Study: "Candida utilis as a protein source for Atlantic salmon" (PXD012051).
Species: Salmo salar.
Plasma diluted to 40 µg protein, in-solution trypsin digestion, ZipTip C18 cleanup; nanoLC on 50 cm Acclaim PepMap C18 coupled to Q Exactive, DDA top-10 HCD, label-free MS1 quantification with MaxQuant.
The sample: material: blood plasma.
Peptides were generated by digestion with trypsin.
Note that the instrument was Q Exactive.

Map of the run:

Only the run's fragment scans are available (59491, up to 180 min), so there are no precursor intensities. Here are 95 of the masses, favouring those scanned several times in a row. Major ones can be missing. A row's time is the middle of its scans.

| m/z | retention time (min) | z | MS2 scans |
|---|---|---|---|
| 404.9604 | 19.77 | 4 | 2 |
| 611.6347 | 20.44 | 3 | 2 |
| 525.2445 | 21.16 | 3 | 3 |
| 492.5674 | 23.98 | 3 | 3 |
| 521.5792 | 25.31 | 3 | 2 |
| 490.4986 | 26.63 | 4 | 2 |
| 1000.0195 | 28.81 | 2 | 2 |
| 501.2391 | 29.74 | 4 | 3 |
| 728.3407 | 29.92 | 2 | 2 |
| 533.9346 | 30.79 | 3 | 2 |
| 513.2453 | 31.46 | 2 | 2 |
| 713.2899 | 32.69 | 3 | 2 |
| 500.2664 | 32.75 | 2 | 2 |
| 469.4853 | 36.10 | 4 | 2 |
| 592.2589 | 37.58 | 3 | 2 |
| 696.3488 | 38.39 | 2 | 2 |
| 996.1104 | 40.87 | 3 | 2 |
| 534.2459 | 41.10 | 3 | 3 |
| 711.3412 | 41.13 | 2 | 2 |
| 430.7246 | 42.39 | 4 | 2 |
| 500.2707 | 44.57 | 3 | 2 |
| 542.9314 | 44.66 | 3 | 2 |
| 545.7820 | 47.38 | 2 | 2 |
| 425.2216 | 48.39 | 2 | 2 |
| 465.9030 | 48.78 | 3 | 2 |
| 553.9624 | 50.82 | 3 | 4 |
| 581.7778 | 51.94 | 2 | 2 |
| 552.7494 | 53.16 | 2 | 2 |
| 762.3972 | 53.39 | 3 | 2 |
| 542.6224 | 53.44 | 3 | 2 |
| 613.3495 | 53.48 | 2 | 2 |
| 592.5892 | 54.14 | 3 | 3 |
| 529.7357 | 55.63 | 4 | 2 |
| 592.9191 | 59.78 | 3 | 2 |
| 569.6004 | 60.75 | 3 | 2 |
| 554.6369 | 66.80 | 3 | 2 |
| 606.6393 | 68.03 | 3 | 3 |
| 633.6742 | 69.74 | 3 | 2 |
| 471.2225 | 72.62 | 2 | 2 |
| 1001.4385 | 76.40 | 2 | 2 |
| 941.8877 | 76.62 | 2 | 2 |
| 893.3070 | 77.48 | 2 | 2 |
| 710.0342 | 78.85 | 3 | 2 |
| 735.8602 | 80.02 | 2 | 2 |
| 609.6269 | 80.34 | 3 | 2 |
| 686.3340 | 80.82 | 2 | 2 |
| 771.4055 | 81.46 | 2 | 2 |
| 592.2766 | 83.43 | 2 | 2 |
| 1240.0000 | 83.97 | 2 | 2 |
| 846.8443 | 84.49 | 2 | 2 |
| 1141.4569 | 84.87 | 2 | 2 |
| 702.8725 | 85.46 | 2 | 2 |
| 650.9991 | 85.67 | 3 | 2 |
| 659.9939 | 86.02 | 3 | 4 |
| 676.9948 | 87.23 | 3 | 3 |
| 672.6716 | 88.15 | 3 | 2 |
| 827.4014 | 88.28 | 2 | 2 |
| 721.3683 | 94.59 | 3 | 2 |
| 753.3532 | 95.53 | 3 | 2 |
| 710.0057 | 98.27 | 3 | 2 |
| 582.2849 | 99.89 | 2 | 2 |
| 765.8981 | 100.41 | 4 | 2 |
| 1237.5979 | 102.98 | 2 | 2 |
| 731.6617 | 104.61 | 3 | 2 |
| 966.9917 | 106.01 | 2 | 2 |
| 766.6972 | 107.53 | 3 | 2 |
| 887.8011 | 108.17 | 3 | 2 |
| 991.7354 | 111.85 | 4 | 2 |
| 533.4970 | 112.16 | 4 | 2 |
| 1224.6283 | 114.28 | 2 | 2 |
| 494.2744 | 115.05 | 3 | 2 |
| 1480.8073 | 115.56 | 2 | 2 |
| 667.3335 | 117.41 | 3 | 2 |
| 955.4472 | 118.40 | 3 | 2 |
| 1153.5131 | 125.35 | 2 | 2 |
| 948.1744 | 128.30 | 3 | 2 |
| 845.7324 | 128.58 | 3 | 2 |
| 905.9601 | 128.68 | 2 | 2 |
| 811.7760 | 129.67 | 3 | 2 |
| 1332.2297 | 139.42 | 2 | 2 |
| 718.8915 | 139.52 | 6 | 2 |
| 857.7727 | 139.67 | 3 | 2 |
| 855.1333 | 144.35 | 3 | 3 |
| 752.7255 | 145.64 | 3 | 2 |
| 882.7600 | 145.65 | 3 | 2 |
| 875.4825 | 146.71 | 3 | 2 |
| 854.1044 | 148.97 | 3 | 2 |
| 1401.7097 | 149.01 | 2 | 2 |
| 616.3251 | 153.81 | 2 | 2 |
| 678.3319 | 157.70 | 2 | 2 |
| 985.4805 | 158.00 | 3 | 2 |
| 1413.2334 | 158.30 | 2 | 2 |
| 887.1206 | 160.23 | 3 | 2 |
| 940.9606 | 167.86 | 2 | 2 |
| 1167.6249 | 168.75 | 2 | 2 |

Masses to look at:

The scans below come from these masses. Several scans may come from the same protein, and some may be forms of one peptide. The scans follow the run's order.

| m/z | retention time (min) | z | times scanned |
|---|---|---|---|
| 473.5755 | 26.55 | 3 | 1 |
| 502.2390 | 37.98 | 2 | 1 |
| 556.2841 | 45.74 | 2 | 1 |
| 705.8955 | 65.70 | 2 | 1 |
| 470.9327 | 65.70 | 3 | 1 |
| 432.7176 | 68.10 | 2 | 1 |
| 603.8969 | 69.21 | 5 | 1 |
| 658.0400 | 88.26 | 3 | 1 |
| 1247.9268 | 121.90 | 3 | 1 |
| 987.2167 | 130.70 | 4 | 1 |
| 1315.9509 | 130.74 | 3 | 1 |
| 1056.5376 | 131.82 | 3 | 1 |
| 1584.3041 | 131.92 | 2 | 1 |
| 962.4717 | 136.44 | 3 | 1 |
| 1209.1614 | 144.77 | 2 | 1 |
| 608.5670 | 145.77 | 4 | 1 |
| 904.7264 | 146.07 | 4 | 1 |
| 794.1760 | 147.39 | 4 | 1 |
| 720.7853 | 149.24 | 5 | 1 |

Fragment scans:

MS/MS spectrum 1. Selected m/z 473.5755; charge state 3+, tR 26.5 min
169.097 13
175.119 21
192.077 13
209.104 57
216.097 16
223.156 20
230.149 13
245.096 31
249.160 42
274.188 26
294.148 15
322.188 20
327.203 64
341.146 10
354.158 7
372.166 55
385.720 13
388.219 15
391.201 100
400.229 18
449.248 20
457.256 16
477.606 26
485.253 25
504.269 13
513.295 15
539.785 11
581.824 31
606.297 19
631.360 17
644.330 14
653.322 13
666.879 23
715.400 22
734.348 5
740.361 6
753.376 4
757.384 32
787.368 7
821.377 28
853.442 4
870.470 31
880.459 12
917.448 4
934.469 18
Likeliest peptide: LYAHLSQSQPM(ox)K
P(correct): 99%
Identified fragments:
169.097 13 unknown
175.119 21 unknown
192.077 13 unknown
209.104 57 unknown
216.097 16 unknown
223.156 20 unknown
230.149 13 y2-CH4SO
245.096 31 unknown
249.160 42 a2
274.188 26 unknown
294.148 15 y2
322.188 20 int(AHL)
327.203 64 y3-CH4SO
341.146 10 unknown
354.158 7 unknown
372.166 55 int(YAH)
385.720 13 unknown
388.219 15 unknown
391.201 100 y3
400.229 18 unknown
449.248 20 unknown
457.256 16 a4
477.606 26 unknown
485.253 25 b4
504.269 13 unknown
513.295 15 unknown
539.785 11 unknown
581.824 31 unknown
606.297 19 y5
631.360 17 unknown
644.330 14 unknown
653.322 13 y11++
666.879 23 unknown
715.400 22 unknown
734.348 5 y6
740.361 6 unknown
753.376 4 unknown
757.384 32 y7-CH4SO
787.368 7 unknown
821.377 28 y7
853.442 4 unknown
870.470 31 y8-CH4SO
880.459 12 unknown
917.448 4 y8-NH3
934.469 18 y8

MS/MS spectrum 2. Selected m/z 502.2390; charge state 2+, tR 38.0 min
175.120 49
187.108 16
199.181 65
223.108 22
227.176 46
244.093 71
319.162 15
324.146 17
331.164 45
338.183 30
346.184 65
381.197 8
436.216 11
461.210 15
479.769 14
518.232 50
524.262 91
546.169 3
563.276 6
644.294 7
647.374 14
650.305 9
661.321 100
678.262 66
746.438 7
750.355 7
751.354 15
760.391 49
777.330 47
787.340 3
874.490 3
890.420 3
Likeliest peptide: DQVHWYR
P(correct): 99%
Identified fragments:
175.120 49 y1
187.108 16 unknown
199.181 65 unknown
223.108 22 unknown
227.176 46 unknown
244.093 71 b2
319.162 15 unknown
324.146 17 int(HW)
331.164 45 y4++
338.183 30 y2
346.184 65 unknown
381.197 8 unknown
436.216 11 y6-NH3++
461.210 15 unknown
479.769 14 unknown
518.232 50 unknown
524.262 91 y3
546.169 3 unknown
563.276 6 unknown
644.294 7 y4-NH3
647.374 14 unknown
650.305 9 unknown
661.321 100 y4
678.262 66 unknown
746.438 7 unknown
750.355 7 unknown
751.354 15 unknown
760.391 49 y5
777.330 47 unknown
787.340 3 unknown
874.490 3 unknown
890.420 3 unknown

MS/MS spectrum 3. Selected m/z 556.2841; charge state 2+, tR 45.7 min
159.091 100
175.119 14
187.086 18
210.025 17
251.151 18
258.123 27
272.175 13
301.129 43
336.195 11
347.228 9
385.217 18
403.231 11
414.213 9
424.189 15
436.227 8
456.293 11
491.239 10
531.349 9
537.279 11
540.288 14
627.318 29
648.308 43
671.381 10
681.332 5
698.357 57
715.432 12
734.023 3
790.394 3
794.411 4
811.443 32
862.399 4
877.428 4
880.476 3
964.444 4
Likeliest peptide: WNLKEHER
P(correct): 45%
Other contenders: anything else (confidence 55%)
Identified fragments:
159.091 100 imm. W
175.119 14 y1
187.086 18 unknown
210.025 17 unknown
251.151 18 unknown
258.123 27 unknown
272.175 13 unknown
301.129 43 b2
336.195 11 unknown
347.228 9 unknown
385.217 18 unknown
403.231 11 unknown
414.213 9 b3
424.189 15 y3-NH3
436.227 8 unknown
456.293 11 unknown
491.239 10 unknown
531.349 9 unknown
537.279 11 unknown
540.288 14 unknown
627.318 29 unknown
648.308 43 unknown
671.381 10 unknown
681.332 5 y5-NH3
698.357 57 y5
715.432 12 unknown
734.023 3 unknown
790.394 3 b6-H2O
794.411 4 y6-NH3
811.443 32 y6
862.399 4 unknown
877.428 4 unknown
880.476 3 unknown
964.444 4 unknown

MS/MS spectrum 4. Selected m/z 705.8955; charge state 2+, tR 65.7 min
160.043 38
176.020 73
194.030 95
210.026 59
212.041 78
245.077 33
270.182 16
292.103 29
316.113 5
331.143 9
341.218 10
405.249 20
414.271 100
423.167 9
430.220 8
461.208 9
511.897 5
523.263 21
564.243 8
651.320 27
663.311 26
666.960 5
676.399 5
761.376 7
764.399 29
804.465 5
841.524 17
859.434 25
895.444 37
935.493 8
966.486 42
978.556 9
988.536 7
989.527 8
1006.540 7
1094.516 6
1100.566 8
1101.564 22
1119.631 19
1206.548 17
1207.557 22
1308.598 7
Likeliest peptide: YKLAMQYVPAVK
P(correct): 99%
Identified fragments:
160.043 38 unknown
176.020 73 unknown
194.030 95 unknown
210.026 59 unknown
212.041 78 unknown
245.077 33 unknown
270.182 16 unknown
292.103 29 unknown
316.113 5 unknown
331.143 9 unknown
341.218 10 unknown
405.249 20 b3
414.271 100 y4
423.167 9 unknown
430.220 8 unknown
461.208 9 unknown
511.897 5 unknown
523.263 21 unknown
564.243 8 unknown
651.320 27 unknown
663.311 26 unknown
666.960 5 unknown
676.399 5 y6
761.376 7 unknown
764.399 29 unknown
804.465 5 y7
841.524 17 unknown
859.434 25 unknown
895.444 37 unknown
935.493 8 y8
966.486 42 unknown
978.556 9 unknown
988.536 7 unknown
989.527 8 y9-NH3
1006.540 7 y9
1094.516 6 unknown
1100.566 8 unknown
1101.564 22 unknown
1119.631 19 y10
1206.548 17 unknown
1207.557 22 unknown
1308.598 7 unknown

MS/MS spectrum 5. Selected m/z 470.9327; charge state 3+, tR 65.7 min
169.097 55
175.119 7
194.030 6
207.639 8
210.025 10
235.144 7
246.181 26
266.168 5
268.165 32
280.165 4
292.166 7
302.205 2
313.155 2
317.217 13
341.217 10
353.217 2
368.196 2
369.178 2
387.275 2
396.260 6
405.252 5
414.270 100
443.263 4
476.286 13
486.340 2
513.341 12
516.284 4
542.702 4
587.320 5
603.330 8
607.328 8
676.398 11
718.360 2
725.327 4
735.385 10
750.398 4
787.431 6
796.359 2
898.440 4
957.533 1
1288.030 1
The same neutral mass as scan 4, at another charge and at about the same time. Shared peaks include that scan's b3, y4 and y6.
Likeliest peptide: YKLAMQYVPAVK
P(correct): 99%
Identified fragments:
169.097 55 int(PA)
175.119 7 unknown
194.030 6 unknown
207.639 8 y4++
210.025 10 unknown
235.144 7 unknown
246.181 26 y2
266.168 5 unknown
268.165 32 int(VPA)
280.165 4 unknown
292.166 7 b2
302.205 2 unknown
313.155 2 unknown
317.217 13 y3
341.217 10 unknown
353.217 2 unknown
368.196 2 b6++
369.178 2 unknown
387.275 2 unknown
396.260 6 y4-H2O
405.252 5 b3
414.270 100 y4
443.263 4 unknown
476.286 13 b4
486.340 2 unknown
513.341 12 y5
516.284 4 unknown
542.702 4 unknown
587.320 5 unknown
603.330 8 unknown
607.328 8 b5
676.398 11 y6
718.360 2 b6-NH3
725.327 4 unknown
735.385 10 b6
750.398 4 unknown
787.431 6 y7-NH3
796.359 2 unknown
898.440 4 b7
957.533 1 unknown
1288.030 1 unknown

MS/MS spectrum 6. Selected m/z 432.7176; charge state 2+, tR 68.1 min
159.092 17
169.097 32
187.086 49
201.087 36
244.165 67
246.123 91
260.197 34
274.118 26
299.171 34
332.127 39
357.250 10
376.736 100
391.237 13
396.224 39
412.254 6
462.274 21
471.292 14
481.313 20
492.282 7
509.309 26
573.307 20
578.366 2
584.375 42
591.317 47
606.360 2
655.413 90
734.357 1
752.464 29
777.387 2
Likeliest peptide: SWEAMLK
P(correct): 99%
Identified fragments:
159.092 17 imm. W
169.097 32 unknown
187.086 49 unknown
201.087 36 unknown
244.165 67 unknown
246.123 91 a2
260.197 34 y2
274.118 26 b2
299.171 34 unknown
332.127 39 int(EAM)
357.250 10 unknown
376.736 100 unknown
391.237 13 y3
396.224 39 unknown
412.254 6 unknown
462.274 21 y4
471.292 14 unknown
481.313 20 unknown
492.282 7 unknown
509.309 26 unknown
573.307 20 y5-H2O
578.366 2 unknown
584.375 42 unknown
591.317 47 y5
606.360 2 unknown
655.413 90 unknown
734.357 1 unknown
752.464 29 unknown
777.387 2 unknown
Probable co-eluting peptide: LPAINLPK/2 at m/z 433.28, with y2 244.165, y3 357.250, y4 471.292, b5 509.309, y5 584.375, y6 655.413, y7 752.464

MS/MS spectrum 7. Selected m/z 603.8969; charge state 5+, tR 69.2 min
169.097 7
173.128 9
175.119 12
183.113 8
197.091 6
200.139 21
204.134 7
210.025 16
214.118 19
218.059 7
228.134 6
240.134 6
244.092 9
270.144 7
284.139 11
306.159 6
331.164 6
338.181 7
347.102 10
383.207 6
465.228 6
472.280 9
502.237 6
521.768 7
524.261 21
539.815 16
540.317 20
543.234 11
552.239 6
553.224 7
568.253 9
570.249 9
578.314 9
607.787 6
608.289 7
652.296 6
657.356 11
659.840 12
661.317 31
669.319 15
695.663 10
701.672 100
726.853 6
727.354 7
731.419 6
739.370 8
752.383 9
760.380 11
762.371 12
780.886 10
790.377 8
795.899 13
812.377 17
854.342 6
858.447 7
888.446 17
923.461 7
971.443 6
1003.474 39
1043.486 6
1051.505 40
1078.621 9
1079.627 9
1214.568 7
Against scan 2, this peptide measures about 2011.98 Da heavier. The peaks in common include scan 2's y1, y2, y3, y4, y4++ and y5.
Likeliest peptide: VNEGSTVNLPC(cam)ERPPFSKDQVHWYR
P(correct): 90%
Identified fragments:
169.097 7 unknown
173.128 9 unknown
175.119 12 y1
183.113 8 unknown
197.091 6 b2-NH3
200.139 21 unknown
204.134 7 unknown
210.025 16 unknown
214.118 19 b2
218.059 7 unknown
228.134 6 unknown
240.134 6 unknown
244.092 9 unknown
270.144 7 unknown
284.139 11 unknown
306.159 6 unknown
331.164 6 y4++
338.181 7 y2
347.102 10 unknown
383.207 6 unknown
465.228 6 unknown
472.280 9 unknown
502.237 6 y7++
521.768 7 unknown
524.261 21 y3
539.815 16 unknown
540.317 20 unknown
543.234 11 int(PC(cam)ER)
552.239 6 unknown
553.224 7 unknown
568.253 9 unknown
570.249 9 b6-H2O
578.314 9 unknown
607.787 6 unknown
608.289 7 unknown
652.296 6 unknown
657.356 11 unknown
659.840 12 unknown
661.317 31 y4
669.319 15 b7-H2O
695.663 10 unknown
701.672 100 unknown
726.853 6 unknown
727.354 7 unknown
731.419 6 unknown
739.370 8 unknown
752.383 9 unknown
760.380 11 y5
762.371 12 unknown
780.886 10 unknown
790.377 8 unknown
795.899 13 unknown
812.377 17 unknown
854.342 6 unknown
858.447 7 y13++
888.446 17 y6
923.461 7 unknown
971.443 6 unknown
1003.474 39 y7
1043.486 6 unknown
1051.505 40 y16++
1078.621 9 unknown
1079.627 9 unknown
1214.568 7 unknown

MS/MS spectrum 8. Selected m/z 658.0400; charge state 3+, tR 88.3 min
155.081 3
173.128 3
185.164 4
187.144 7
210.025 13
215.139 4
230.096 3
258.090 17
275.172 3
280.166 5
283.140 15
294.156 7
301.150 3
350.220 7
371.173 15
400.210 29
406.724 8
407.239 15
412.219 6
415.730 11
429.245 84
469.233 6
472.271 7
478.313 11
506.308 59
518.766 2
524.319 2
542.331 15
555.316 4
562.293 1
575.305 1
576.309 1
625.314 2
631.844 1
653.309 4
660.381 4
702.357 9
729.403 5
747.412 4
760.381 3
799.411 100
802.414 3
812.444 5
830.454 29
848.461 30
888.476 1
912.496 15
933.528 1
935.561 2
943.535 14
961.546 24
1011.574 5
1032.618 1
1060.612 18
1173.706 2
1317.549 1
Likeliest peptide: VLHGVPGSTLVIPC(cam)LPGQK
P(correct): 99%
Identified fragments:
155.081 3 int(PG)
173.128 3 unknown
185.164 4 a2
187.144 7 int(TL-CO)
210.025 13 unknown
215.139 4 int(TL)
230.096 3 int(PC(cam)-CO)
258.090 17 int(PC(cam))
275.172 3 y2
280.166 5 unknown
283.140 15 int(PGQ)
294.156 7 int(HGV)
301.150 3 unknown
350.220 7 b3
371.173 15 int(IPC(cam))
400.210 29 y7++
406.724 8 unknown
407.239 15 b4
412.219 6 y4-NH3
415.730 11 b9-H2O++
429.245 84 y4
469.233 6 unknown
472.271 7 b10-H2O++
478.313 11 a5
506.308 59 b5
518.766 2 unknown
524.319 2 unknown
542.331 15 y5
555.316 4 int(PGSTLV)
562.293 1 unknown
575.305 1 unknown
576.309 1 unknown
625.314 2 unknown
631.844 1 unknown
653.309 4 int(PC(cam)LPGQ)
660.381 4 b7
702.357 9 y6
729.403 5 b8-H2O
747.412 4 b8
760.381 3 unknown
799.411 100 y7
802.414 3 unknown
812.444 5 unknown
830.454 29 b9-H2O
848.461 30 b9
888.476 1 unknown
912.496 15 y8
933.528 1 unknown
935.561 2 unknown
943.535 14 b10-H2O
961.546 24 b10
1011.574 5 y9
1032.618 1 a11
1060.612 18 b11
1173.706 2 b12
1317.549 1 unknown

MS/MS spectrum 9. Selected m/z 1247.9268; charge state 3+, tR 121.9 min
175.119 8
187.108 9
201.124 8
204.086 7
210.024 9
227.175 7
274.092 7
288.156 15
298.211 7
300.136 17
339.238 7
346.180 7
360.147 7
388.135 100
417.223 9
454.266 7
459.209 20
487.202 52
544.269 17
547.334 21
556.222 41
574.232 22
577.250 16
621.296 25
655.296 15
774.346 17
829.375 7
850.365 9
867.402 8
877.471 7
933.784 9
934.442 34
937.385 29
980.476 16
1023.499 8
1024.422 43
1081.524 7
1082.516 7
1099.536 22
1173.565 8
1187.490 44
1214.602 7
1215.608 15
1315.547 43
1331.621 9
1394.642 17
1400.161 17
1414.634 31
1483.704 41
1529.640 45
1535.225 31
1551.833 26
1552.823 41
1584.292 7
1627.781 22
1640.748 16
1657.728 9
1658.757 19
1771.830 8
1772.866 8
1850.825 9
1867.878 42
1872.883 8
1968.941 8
Likeliest peptide: unidentified

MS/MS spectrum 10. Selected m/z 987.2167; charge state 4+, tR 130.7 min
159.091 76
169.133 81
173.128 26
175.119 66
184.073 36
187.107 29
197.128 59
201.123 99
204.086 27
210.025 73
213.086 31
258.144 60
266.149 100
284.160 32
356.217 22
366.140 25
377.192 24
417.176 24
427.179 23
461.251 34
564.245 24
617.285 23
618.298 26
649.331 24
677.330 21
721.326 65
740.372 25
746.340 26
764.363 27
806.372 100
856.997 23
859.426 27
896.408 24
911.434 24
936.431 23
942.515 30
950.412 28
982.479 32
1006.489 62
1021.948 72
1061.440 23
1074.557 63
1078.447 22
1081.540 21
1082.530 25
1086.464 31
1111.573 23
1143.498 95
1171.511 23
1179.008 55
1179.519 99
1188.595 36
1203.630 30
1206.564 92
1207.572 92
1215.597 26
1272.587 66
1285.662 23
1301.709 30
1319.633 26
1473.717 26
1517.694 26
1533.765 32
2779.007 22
Likeliest peptide: LSPDGFFLEISPVSVANEGDYEC(cam)VIKQNDMEWQK with an M+1 precursor
P(correct): 90%
Identified fragments:
159.091 76 imm. W
169.133 81 unknown
173.128 26 a2
175.119 66 unknown
184.073 36 unknown
187.107 29 unknown
197.128 59 unknown
201.123 99 b2
204.086 27 unknown
210.025 73 unknown
213.086 31 unknown
258.144 60 y2-NH3
266.149 100 int(SPV-H2O)
284.160 32 int(SPV)
356.217 22 int(LEI)
366.140 25 unknown
377.192 24 unknown
417.176 24 int(PDGF)
427.179 23 unknown
461.251 34 y3
564.245 24 int(PDGFF)
617.285 23 b6
618.298 26 unknown
649.331 24 unknown
677.330 21 int(PDGFFL)
721.326 65 y5
740.372 25 unknown
746.340 26 b7-H2O
764.363 27 b7
806.372 100 unknown
856.997 23 unknown
859.426 27 b8-H2O
896.408 24 unknown
911.434 24 unknown
936.431 23 unknown
942.515 30 unknown
950.412 28 y7
982.479 32 p-H2O++++
1006.489 62 b9
1021.948 72 y16++
1061.440 23 y8-NH3
1074.557 63 unknown
1078.447 22 y8
1081.540 21 unknown
1082.530 25 unknown
1086.464 31 y17++
1111.573 23 unknown
1143.498 95 y18++
1171.511 23 unknown
1179.008 55 y19++
1179.519 99 y19++ M+1
1188.595 36 b11-H2O
1203.630 30 unknown
1206.564 92 y9
1207.572 92 y9 M+1
1215.597 26 unknown
1272.587 66 unknown
1285.662 23 b12-H2O
1301.709 30 unknown
1319.633 26 y10
1473.717 26 unknown
1517.694 26 unknown
1533.765 32 unknown
2779.007 22 unknown

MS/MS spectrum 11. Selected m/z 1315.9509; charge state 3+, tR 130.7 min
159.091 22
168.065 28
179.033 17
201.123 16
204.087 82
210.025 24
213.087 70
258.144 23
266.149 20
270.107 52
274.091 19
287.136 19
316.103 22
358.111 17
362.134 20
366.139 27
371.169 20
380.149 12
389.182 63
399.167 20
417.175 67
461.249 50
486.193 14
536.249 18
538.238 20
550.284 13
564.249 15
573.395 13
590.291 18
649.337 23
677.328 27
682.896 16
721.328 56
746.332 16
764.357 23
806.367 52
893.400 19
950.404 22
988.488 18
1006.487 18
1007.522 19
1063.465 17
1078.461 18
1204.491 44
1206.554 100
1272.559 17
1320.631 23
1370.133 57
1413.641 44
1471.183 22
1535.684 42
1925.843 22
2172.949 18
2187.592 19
Likeliest peptide: LSPDGFFLEISPVSVANEGDYEC(cam)VIKQNDMEWQK with an M+1 precursor
P(correct): 90%
Identified fragments:
159.091 22 imm. W
168.065 28 unknown
179.033 17 unknown
201.123 16 b2
204.087 82 unknown
210.025 24 unknown
213.087 70 unknown
258.144 23 y2-NH3
266.149 20 unknown
270.107 52 int(PDG)
274.091 19 unknown
287.136 19 y4-NH3++
316.103 22 unknown
358.111 17 unknown
362.134 20 unknown
366.139 27 unknown
371.169 20 unknown
380.149 12 unknown
389.182 63 unknown
399.167 20 unknown
417.175 67 int(PDGF)
461.249 50 y3
486.193 14 unknown
536.249 18 unknown
538.238 20 unknown
550.284 13 unknown
564.249 15 unknown
573.395 13 unknown
590.291 18 y4
649.337 23 unknown
677.328 27 int(PDGFFL)
682.896 16 unknown
721.328 56 y5
746.332 16 unknown
764.357 23 b7
806.367 52 unknown
893.400 19 unknown
950.404 22 y7
988.488 18 b9-H2O
1006.487 18 b9
1007.522 19 unknown
1063.465 17 unknown
1078.461 18 y8
1204.491 44 unknown
1206.554 100 y9
1272.559 17 unknown
1320.631 23 unknown
1370.133 57 y23++
1413.641 44 y24++
1471.183 22 unknown
1535.684 42 unknown
1925.843 22 unknown
2172.949 18 unknown
2187.592 19 unknown

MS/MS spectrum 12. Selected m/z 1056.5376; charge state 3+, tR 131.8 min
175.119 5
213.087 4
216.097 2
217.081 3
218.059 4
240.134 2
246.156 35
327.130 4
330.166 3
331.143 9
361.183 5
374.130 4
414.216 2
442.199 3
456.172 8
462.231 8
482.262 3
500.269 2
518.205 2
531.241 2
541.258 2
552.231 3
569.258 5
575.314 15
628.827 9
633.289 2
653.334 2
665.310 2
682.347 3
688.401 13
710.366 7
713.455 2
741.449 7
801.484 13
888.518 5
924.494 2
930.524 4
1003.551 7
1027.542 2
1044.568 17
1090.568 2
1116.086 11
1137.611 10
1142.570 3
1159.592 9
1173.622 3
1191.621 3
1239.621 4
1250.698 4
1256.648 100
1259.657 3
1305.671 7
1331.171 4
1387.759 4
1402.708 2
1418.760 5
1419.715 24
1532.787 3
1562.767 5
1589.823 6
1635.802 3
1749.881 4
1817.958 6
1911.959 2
Likeliest peptide: KIGLSELFDSTNLC(cam)GLYPDNELLLTDAR
P(correct): 99%
Identified fragments:
175.119 5 y1
213.087 4 int(PD)
216.097 2 int(TN)
217.081 3 int(SE)
218.059 4 int(C(cam)G)
240.134 2 unknown
246.156 35 y2
327.130 4 int(PDN)
330.166 3 int(LSE)
331.143 9 int(LC(cam)G)
361.183 5 y3
374.130 4 unknown
414.216 2 unknown
442.199 3 unknown
456.172 8 int(PDNE)
462.231 8 y4
482.262 3 unknown
500.269 2 unknown
518.205 2 unknown
531.241 2 unknown
541.258 2 unknown
552.231 3 unknown
569.258 5 int(PDNEL)
575.314 15 y5
628.827 9 y11++
633.289 2 unknown
653.334 2 b12++
665.310 2 unknown
682.347 3 unknown
688.401 13 y6
710.366 7 y12++
713.455 2 a7
741.449 7 b7
801.484 13 y7
888.518 5 b8
924.494 2 unknown
930.524 4 y8
1003.551 7 b9
1027.542 2 y9-NH3
1044.568 17 y9
1090.568 2 b10
1116.086 11 unknown
1137.611 10 unknown
1142.570 3 y10-NH3
1159.592 9 y10
1173.622 3 b11-H2O
1191.621 3 b11
1239.621 4 y11-NH3
1250.698 4 unknown
1256.648 100 y11
1259.657 3 unknown
1305.671 7 b12
1331.171 4 unknown
1387.759 4 unknown
1402.708 2 unknown
1418.760 5 b13
1419.715 24 y12
1532.787 3 y13
1562.767 5 unknown
1589.823 6 y14
1635.802 3 b15
1749.881 4 unknown
1817.958 6 unknown
1911.959 2 b17

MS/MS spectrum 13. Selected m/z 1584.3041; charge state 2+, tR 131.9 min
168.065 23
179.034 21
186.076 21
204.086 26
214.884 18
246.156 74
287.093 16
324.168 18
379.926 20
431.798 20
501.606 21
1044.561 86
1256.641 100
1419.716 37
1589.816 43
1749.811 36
The same neutral mass as scan 12, in a different charge state and at about the same time. Recurring here: scan 12's y2, y9, y11, y12 and y14.
Likeliest peptide: KIGLSELFDSTNLC(cam)GLYPDNELLLTDAR
P(correct): 60%
Other contenders: anything else (confidence 40%)
Identified fragments:
168.065 23 unknown
179.034 21 unknown
186.076 21 unknown
204.086 26 unknown
214.884 18 unknown
246.156 74 y2
287.093 16 unknown
324.168 18 unknown
379.926 20 unknown
431.798 20 unknown
501.606 21 unknown
1044.561 86 y9
1256.641 100 y11
1419.716 37 y12
1589.816 43 y14
1749.811 36 unknown

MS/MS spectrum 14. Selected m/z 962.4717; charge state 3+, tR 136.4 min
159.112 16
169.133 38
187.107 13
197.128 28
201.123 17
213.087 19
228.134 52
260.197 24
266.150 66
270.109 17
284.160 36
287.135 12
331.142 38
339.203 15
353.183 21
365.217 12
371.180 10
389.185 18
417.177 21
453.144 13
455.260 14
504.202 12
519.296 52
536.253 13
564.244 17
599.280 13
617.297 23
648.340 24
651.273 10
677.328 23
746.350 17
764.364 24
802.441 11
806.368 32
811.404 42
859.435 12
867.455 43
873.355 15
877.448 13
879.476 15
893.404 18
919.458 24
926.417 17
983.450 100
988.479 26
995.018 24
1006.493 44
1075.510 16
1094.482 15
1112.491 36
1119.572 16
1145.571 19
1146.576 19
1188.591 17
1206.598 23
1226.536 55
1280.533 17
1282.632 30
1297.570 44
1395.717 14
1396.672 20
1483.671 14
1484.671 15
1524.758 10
Likeliest peptide: LSPDGFFLEISPVSVANEGDYEC(cam)VIK
P(correct): 99%
Identified fragments:
159.112 16 int(VS-CO)
169.133 38 int(PV-CO)
187.107 13 int(VS)
197.128 28 int(PV)
201.123 17 b2
213.087 19 int(PD)
228.134 52 unknown
260.197 24 y2
266.150 66 int(SPV-H2O)
270.109 17 int(PDG)
284.160 36 int(SPV)
287.135 12 unknown
331.142 38 unknown
339.203 15 unknown
353.183 21 unknown
365.217 12 unknown
371.180 10 unknown
389.185 18 unknown
417.177 21 int(PDGF)
453.144 13 int(YEC(cam))
455.260 14 unknown
504.202 12 unknown
519.296 52 y4
536.253 13 unknown
564.244 17 int(PDGFF)
599.280 13 b6-H2O
617.297 23 b6
648.340 24 y5
651.273 10 unknown
677.328 23 int(PDGFFL)
746.350 17 b7-H2O
764.364 24 b7
802.441 11 unknown
806.368 32 unknown
811.404 42 y6
859.435 12 b8-H2O
867.455 43 unknown
873.355 15 unknown
877.448 13 b8
879.476 15 unknown
893.404 18 unknown
919.458 24 unknown
926.417 17 y7
983.450 100 y8
988.479 26 b9-H2O
995.018 24 unknown
1006.493 44 b9
1075.510 16 unknown
1094.482 15 y9-H2O
1112.491 36 y9
1119.572 16 b10
1145.571 19 unknown
1146.576 19 unknown
1188.591 17 b11-H2O
1206.598 23 b11
1226.536 55 y10
1280.533 17 y11-NH3
1282.632 30 unknown
1297.570 44 y11
1395.717 14 unknown
1396.672 20 unknown
1483.671 14 y13
1484.671 15 y13 M+1
1524.758 10 unknown

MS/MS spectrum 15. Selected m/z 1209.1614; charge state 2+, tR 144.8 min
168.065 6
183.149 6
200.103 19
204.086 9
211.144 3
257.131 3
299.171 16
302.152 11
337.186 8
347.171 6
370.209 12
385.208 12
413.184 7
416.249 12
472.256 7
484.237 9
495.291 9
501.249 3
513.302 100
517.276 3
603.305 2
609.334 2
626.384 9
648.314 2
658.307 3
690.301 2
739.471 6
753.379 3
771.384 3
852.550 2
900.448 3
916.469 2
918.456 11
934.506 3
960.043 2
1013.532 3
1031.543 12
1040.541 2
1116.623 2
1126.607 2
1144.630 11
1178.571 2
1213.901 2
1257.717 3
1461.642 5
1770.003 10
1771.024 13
Likeliest peptide: AQVAMFPLSGESSLFILLPPTAK
P(correct): 90%
Identified fragments:
168.065 6 unknown
183.149 6 int(PL-CO)
200.103 19 b2
204.086 9 unknown
211.144 3 int(PL)
257.131 3 unknown
299.171 16 b3
302.152 11 int(VAM)
337.186 8 unknown
347.171 6 unknown
370.209 12 b4
385.208 12 unknown
413.184 7 unknown
416.249 12 y4
472.256 7 unknown
484.237 9 int(PLSGE)
495.291 9 y5-H2O
501.249 3 b5
513.302 100 y5
517.276 3 unknown
603.305 2 unknown
609.334 2 unknown
626.384 9 y6
648.314 2 b6
658.307 3 unknown
690.301 2 unknown
739.471 6 y7
753.379 3 unknown
771.384 3 unknown
852.550 2 y8
900.448 3 unknown
916.469 2 unknown
918.456 11 unknown
934.506 3 unknown
960.043 2 unknown
1013.532 3 unknown
1031.543 12 unknown
1040.541 2 unknown
1116.623 2 unknown
1126.607 2 unknown
1144.630 11 unknown
1178.571 2 unknown
1213.901 2 unknown
1257.717 3 unknown
1461.642 5 unknown
1770.003 10 y17
1771.024 13 unknown

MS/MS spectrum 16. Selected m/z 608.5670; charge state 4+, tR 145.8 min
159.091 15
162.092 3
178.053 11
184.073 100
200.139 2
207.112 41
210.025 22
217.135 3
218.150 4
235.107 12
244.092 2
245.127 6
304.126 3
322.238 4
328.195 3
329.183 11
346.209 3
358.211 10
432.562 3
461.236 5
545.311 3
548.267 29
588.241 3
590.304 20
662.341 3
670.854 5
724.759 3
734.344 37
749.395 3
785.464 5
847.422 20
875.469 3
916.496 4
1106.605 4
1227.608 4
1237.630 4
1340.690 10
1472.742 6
Likeliest peptide: SFSSFSALRPFLMILWSDQAK
P(correct): 90%
Identified fragments:
159.091 15 imm. W
162.092 3 unknown
178.053 11 unknown
184.073 100 unknown
200.139 2 y2-H2O
207.112 41 a2
210.025 22 unknown
217.135 3 int(PF-CO)
218.150 4 y2
235.107 12 b2
244.092 2 int(DQ)
245.127 6 int(PF)
304.126 3 b3-H2O
322.238 4 unknown
328.195 3 y3-H2O
329.183 11 y3-NH3
346.209 3 y3
358.211 10 int(PFL)
432.562 3 unknown
461.236 5 y4
545.311 3 unknown
548.267 29 y5
588.241 3 unknown
590.304 20 unknown
662.341 3 b12-NH3++
670.854 5 b12++
724.759 3 unknown
734.344 37 y6
749.395 3 unknown
785.464 5 unknown
847.422 20 y7
875.469 3 unknown
916.496 4 unknown
1106.605 4 unknown
1227.608 4 b11
1237.630 4 unknown
1340.690 10 b12
1472.742 6 unknown

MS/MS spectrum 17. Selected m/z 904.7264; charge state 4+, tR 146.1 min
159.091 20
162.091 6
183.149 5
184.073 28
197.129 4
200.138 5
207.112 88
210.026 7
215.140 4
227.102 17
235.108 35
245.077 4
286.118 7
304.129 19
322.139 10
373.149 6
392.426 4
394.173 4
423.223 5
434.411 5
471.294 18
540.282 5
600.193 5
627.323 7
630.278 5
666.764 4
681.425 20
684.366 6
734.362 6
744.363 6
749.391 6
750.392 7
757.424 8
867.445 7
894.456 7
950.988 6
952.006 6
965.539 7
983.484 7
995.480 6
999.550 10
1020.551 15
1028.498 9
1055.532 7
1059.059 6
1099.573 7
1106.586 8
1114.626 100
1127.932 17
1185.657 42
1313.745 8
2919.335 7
Likeliest peptide: SFSSFSALRPFLM(ox)ILWSDQAKAPLFVGRVTEP with an M+2 precursor
P(correct): 85%
Other contenders: anything else (confidence 15%)
Identified fragments:
159.091 20 imm. W
162.091 6 unknown
183.149 5 unknown
184.073 28 unknown
197.129 4 unknown
200.138 5 int(AK)
207.112 88 a2
210.026 7 unknown
215.140 4 unknown
227.102 17 y2-H2O
235.108 35 b2
245.077 4 unknown
286.118 7 unknown
304.129 19 b3-H2O
322.139 10 b3
373.149 6 unknown
392.426 4 unknown
394.173 4 unknown
423.223 5 unknown
434.411 5 unknown
471.294 18 unknown
540.282 5 unknown
600.193 5 unknown
627.323 7 unknown
630.278 5 unknown
666.764 4 unknown
681.425 20 unknown
684.366 6 unknown
734.362 6 unknown
744.363 6 b13++
749.391 6 unknown
750.392 7 unknown
757.424 8 y7
867.445 7 unknown
894.456 7 unknown
950.988 6 y17++
952.006 6 unknown
965.539 7 unknown
983.484 7 b9
995.480 6 unknown
999.550 10 y9-H2O
1020.551 15 unknown
1028.498 9 unknown
1055.532 7 unknown
1059.059 6 unknown
1099.573 7 unknown
1106.586 8 unknown
1114.626 100 y10
1127.932 17 unknown
1185.657 42 y11
1313.745 8 y12
2919.335 7 unknown

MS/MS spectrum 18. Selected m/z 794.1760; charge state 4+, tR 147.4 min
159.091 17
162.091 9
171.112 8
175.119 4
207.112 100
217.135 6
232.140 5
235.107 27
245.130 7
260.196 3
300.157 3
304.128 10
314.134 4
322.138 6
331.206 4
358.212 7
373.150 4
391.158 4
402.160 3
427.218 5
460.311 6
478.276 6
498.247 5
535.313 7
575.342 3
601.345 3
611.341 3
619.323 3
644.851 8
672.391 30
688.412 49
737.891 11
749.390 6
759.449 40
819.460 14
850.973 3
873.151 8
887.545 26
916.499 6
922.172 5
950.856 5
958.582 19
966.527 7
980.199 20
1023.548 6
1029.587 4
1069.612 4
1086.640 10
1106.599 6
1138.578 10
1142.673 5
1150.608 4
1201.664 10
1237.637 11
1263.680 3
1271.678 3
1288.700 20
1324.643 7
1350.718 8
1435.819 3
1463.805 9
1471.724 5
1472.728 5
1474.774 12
Likeliest peptide: SFSSFSALRPFLMILWSDQAKAPLFVGR with an M+2 precursor
P(correct): 99%
Identified fragments:
159.091 17 imm. W
162.091 9 unknown
171.112 8 unknown
175.119 4 y1
207.112 100 a2
217.135 6 unknown
232.140 5 y2
235.107 27 b2
245.130 7 int(PF)
260.196 3 unknown
300.157 3 unknown
304.128 10 b3-H2O
314.134 4 unknown
322.138 6 b3
331.206 4 y3
358.212 7 int(PFL)
373.150 4 unknown
391.158 4 b4-H2O
402.160 3 int(SDQA)
427.218 5 unknown
460.311 6 unknown
478.276 6 y4
498.247 5 unknown
535.313 7 y10-NH3++
575.342 3 unknown
601.345 3 unknown
611.341 3 unknown
619.323 3 unknown
644.851 8 y12++
672.391 30 unknown
688.412 49 y6
737.891 11 y13++
749.390 6 unknown
759.449 40 y7
819.460 14 unknown
850.973 3 y15++
873.151 8 unknown
887.545 26 y8
916.499 6 y16++
922.172 5 unknown
950.856 5 y25+++
958.582 19 y9
966.527 7 unknown
980.199 20 unknown
1023.548 6 unknown
1029.587 4 unknown
1069.612 4 y10-NH3
1086.640 10 y10
1106.599 6 unknown
1138.578 10 unknown
1142.673 5 unknown
1150.608 4 unknown
1201.664 10 y11
1237.637 11 unknown
1263.680 3 unknown
1271.678 3 y12-NH3
1288.700 20 y12
1324.643 7 unknown
1350.718 8 unknown
1435.819 3 unknown
1463.805 9 unknown
1471.724 5 b13
1472.728 5 b13 M+1
1474.774 12 y13

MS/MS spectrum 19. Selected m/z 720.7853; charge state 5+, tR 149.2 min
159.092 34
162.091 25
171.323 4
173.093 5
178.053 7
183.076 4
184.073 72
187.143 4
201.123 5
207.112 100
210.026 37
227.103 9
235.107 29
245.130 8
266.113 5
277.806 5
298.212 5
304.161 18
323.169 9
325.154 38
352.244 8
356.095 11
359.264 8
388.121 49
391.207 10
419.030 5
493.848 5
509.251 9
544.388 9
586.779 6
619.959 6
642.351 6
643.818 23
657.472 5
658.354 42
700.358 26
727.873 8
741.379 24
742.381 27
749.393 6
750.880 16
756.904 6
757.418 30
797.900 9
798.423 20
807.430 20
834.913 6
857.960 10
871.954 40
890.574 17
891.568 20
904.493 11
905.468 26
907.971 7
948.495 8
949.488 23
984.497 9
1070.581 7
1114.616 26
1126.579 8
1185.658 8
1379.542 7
Likeliest peptide: SFSSFSALRPFLMILWSDQAKAPLFVGRVTEP with an M+2 precursor
P(correct): 60%
Other contenders: anything else (confidence 40%)
Identified fragments:
159.092 34 imm. W
162.091 25 unknown
171.323 4 unknown
173.093 5 unknown
178.053 7 unknown
183.076 4 unknown
184.073 72 unknown
187.143 4 unknown
201.123 5 unknown
207.112 100 a2
210.026 37 unknown
227.103 9 y2-H2O
235.107 29 b2
245.130 8 unknown
266.113 5 unknown
277.806 5 unknown
298.212 5 unknown
304.161 18 unknown
323.169 9 unknown
325.154 38 unknown
352.244 8 unknown
356.095 11 unknown
359.264 8 unknown
388.121 49 unknown
391.207 10 unknown
419.030 5 unknown
493.848 5 unknown
509.251 9 unknown
544.388 9 unknown
586.779 6 unknown
619.959 6 unknown
642.351 6 unknown
643.818 23 unknown
657.472 5 unknown
658.354 42 y6
700.358 26 unknown
727.873 8 unknown
741.379 24 unknown
742.381 27 unknown
749.393 6 unknown
750.880 16 unknown
756.904 6 unknown
757.418 30 y7
797.900 9 unknown
798.423 20 unknown
807.430 20 unknown
834.913 6 unknown
857.960 10 y16++
871.954 40 unknown
890.574 17 unknown
891.568 20 unknown
904.493 11 y8
905.468 26 unknown
907.971 7 unknown
948.495 8 unknown
949.488 23 unknown
984.497 9 unknown
1070.581 7 unknown
1114.616 26 y10
1126.579 8 unknown
1185.658 8 y11
1379.542 7 unknown

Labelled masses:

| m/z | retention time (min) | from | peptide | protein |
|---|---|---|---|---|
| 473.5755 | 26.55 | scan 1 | LYAHLSQSQPM(ox)K | Plasma protease C1 inhibitor (A0A1S3RGH0) |
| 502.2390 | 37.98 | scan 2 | DQVHWYR | Plasma protease C1 inhibitor (A0A1S3RGH0) |
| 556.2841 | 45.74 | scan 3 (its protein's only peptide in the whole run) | WNLKEHER (only a guess) | Gastrula zinc finger protein XlCGF17.1 (A0A1S3QMU6), if the peptide is right (rests on one peptide) |
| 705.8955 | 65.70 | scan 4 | YKLAMQYVPAVK | Plasma protease C1 inhibitor (A0A1S3RGH0) |
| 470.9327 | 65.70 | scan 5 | YKLAMQYVPAVK | Plasma protease C1 inhibitor (A0A1S3RGH0) |
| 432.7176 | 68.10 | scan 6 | SWEAMLK | Plasma protease C1 inhibitor (A0A1S3RGH0) |
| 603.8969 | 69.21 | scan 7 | VNEGSTVNLPC(cam)ERPPFSKDQVHWYR | Plasma protease C1 inhibitor (A0A1S3RGH0) |
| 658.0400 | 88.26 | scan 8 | VLHGVPGSTLVIPC(cam)LPGQK | Plasma protease C1 inhibitor (A0A1S3RGH0) |
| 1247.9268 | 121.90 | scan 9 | unknown | - |
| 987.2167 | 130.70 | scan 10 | LSPDGFFLEISPVSVANEGDYEC(cam)VIKQNDMEWQK with an M+1 precursor | Plasma protease C1 inhibitor (A0A1S3RGH0) |
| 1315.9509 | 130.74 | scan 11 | LSPDGFFLEISPVSVANEGDYEC(cam)VIKQNDMEWQK with an M+1 precursor | Plasma protease C1 inhibitor (A0A1S3RGH0) |
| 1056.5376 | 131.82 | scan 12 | KIGLSELFDSTNLC(cam)GLYPDNELLLTDAR | Plasma protease C1 inhibitor (A0A1S3RGH0) |
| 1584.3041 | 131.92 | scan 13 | KIGLSELFDSTNLC(cam)GLYPDNELLLTDAR (uncertain) | Plasma protease C1 inhibitor (A0A1S3RGH0), if the peptide is right |
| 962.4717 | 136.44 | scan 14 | LSPDGFFLEISPVSVANEGDYEC(cam)VIK | Plasma protease C1 inhibitor (A0A1S3RGH0) |
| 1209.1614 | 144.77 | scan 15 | AQVAMFPLSGESSLFILLPPTAK | Plasma protease C1 inhibitor (A0A1S3RGH0) |
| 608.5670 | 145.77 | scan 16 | SFSSFSALRPFLMILWSDQAK | Plasma protease C1 inhibitor (A0A1S3RGH0) |
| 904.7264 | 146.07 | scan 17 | SFSSFSALRPFLM(ox)ILWSDQAKAPLFVGRVTEP with an M+2 precursor | Plasma protease C1 inhibitor (A0A1S3RGH0) |
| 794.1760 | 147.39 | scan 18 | SFSSFSALRPFLMILWSDQAKAPLFVGR with an M+2 precursor | Plasma protease C1 inhibitor (A0A1S3RGH0) |
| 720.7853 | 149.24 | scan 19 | SFSSFSALRPFLMILWSDQAKAPLFVGRVTEP with an M+2 precursor (uncertain) | Plasma protease C1 inhibitor (A0A1S3RGH0), if the peptide is right |

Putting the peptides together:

- Scans 1, 2, 4, 5, 6, 7, 8, 10, 11, 12, 14, 15, 16, 17 and 18: 13 peptides of Plasma protease C1 inhibitor (LOC106602690, A0A1S3RGH0). These scans cover residues 24-42, 72-105, 121-145, 247-253, 263-274, 442-476, 528-555 and 580-611 of its 611 residues. Scans 13 and 19 may belong here too.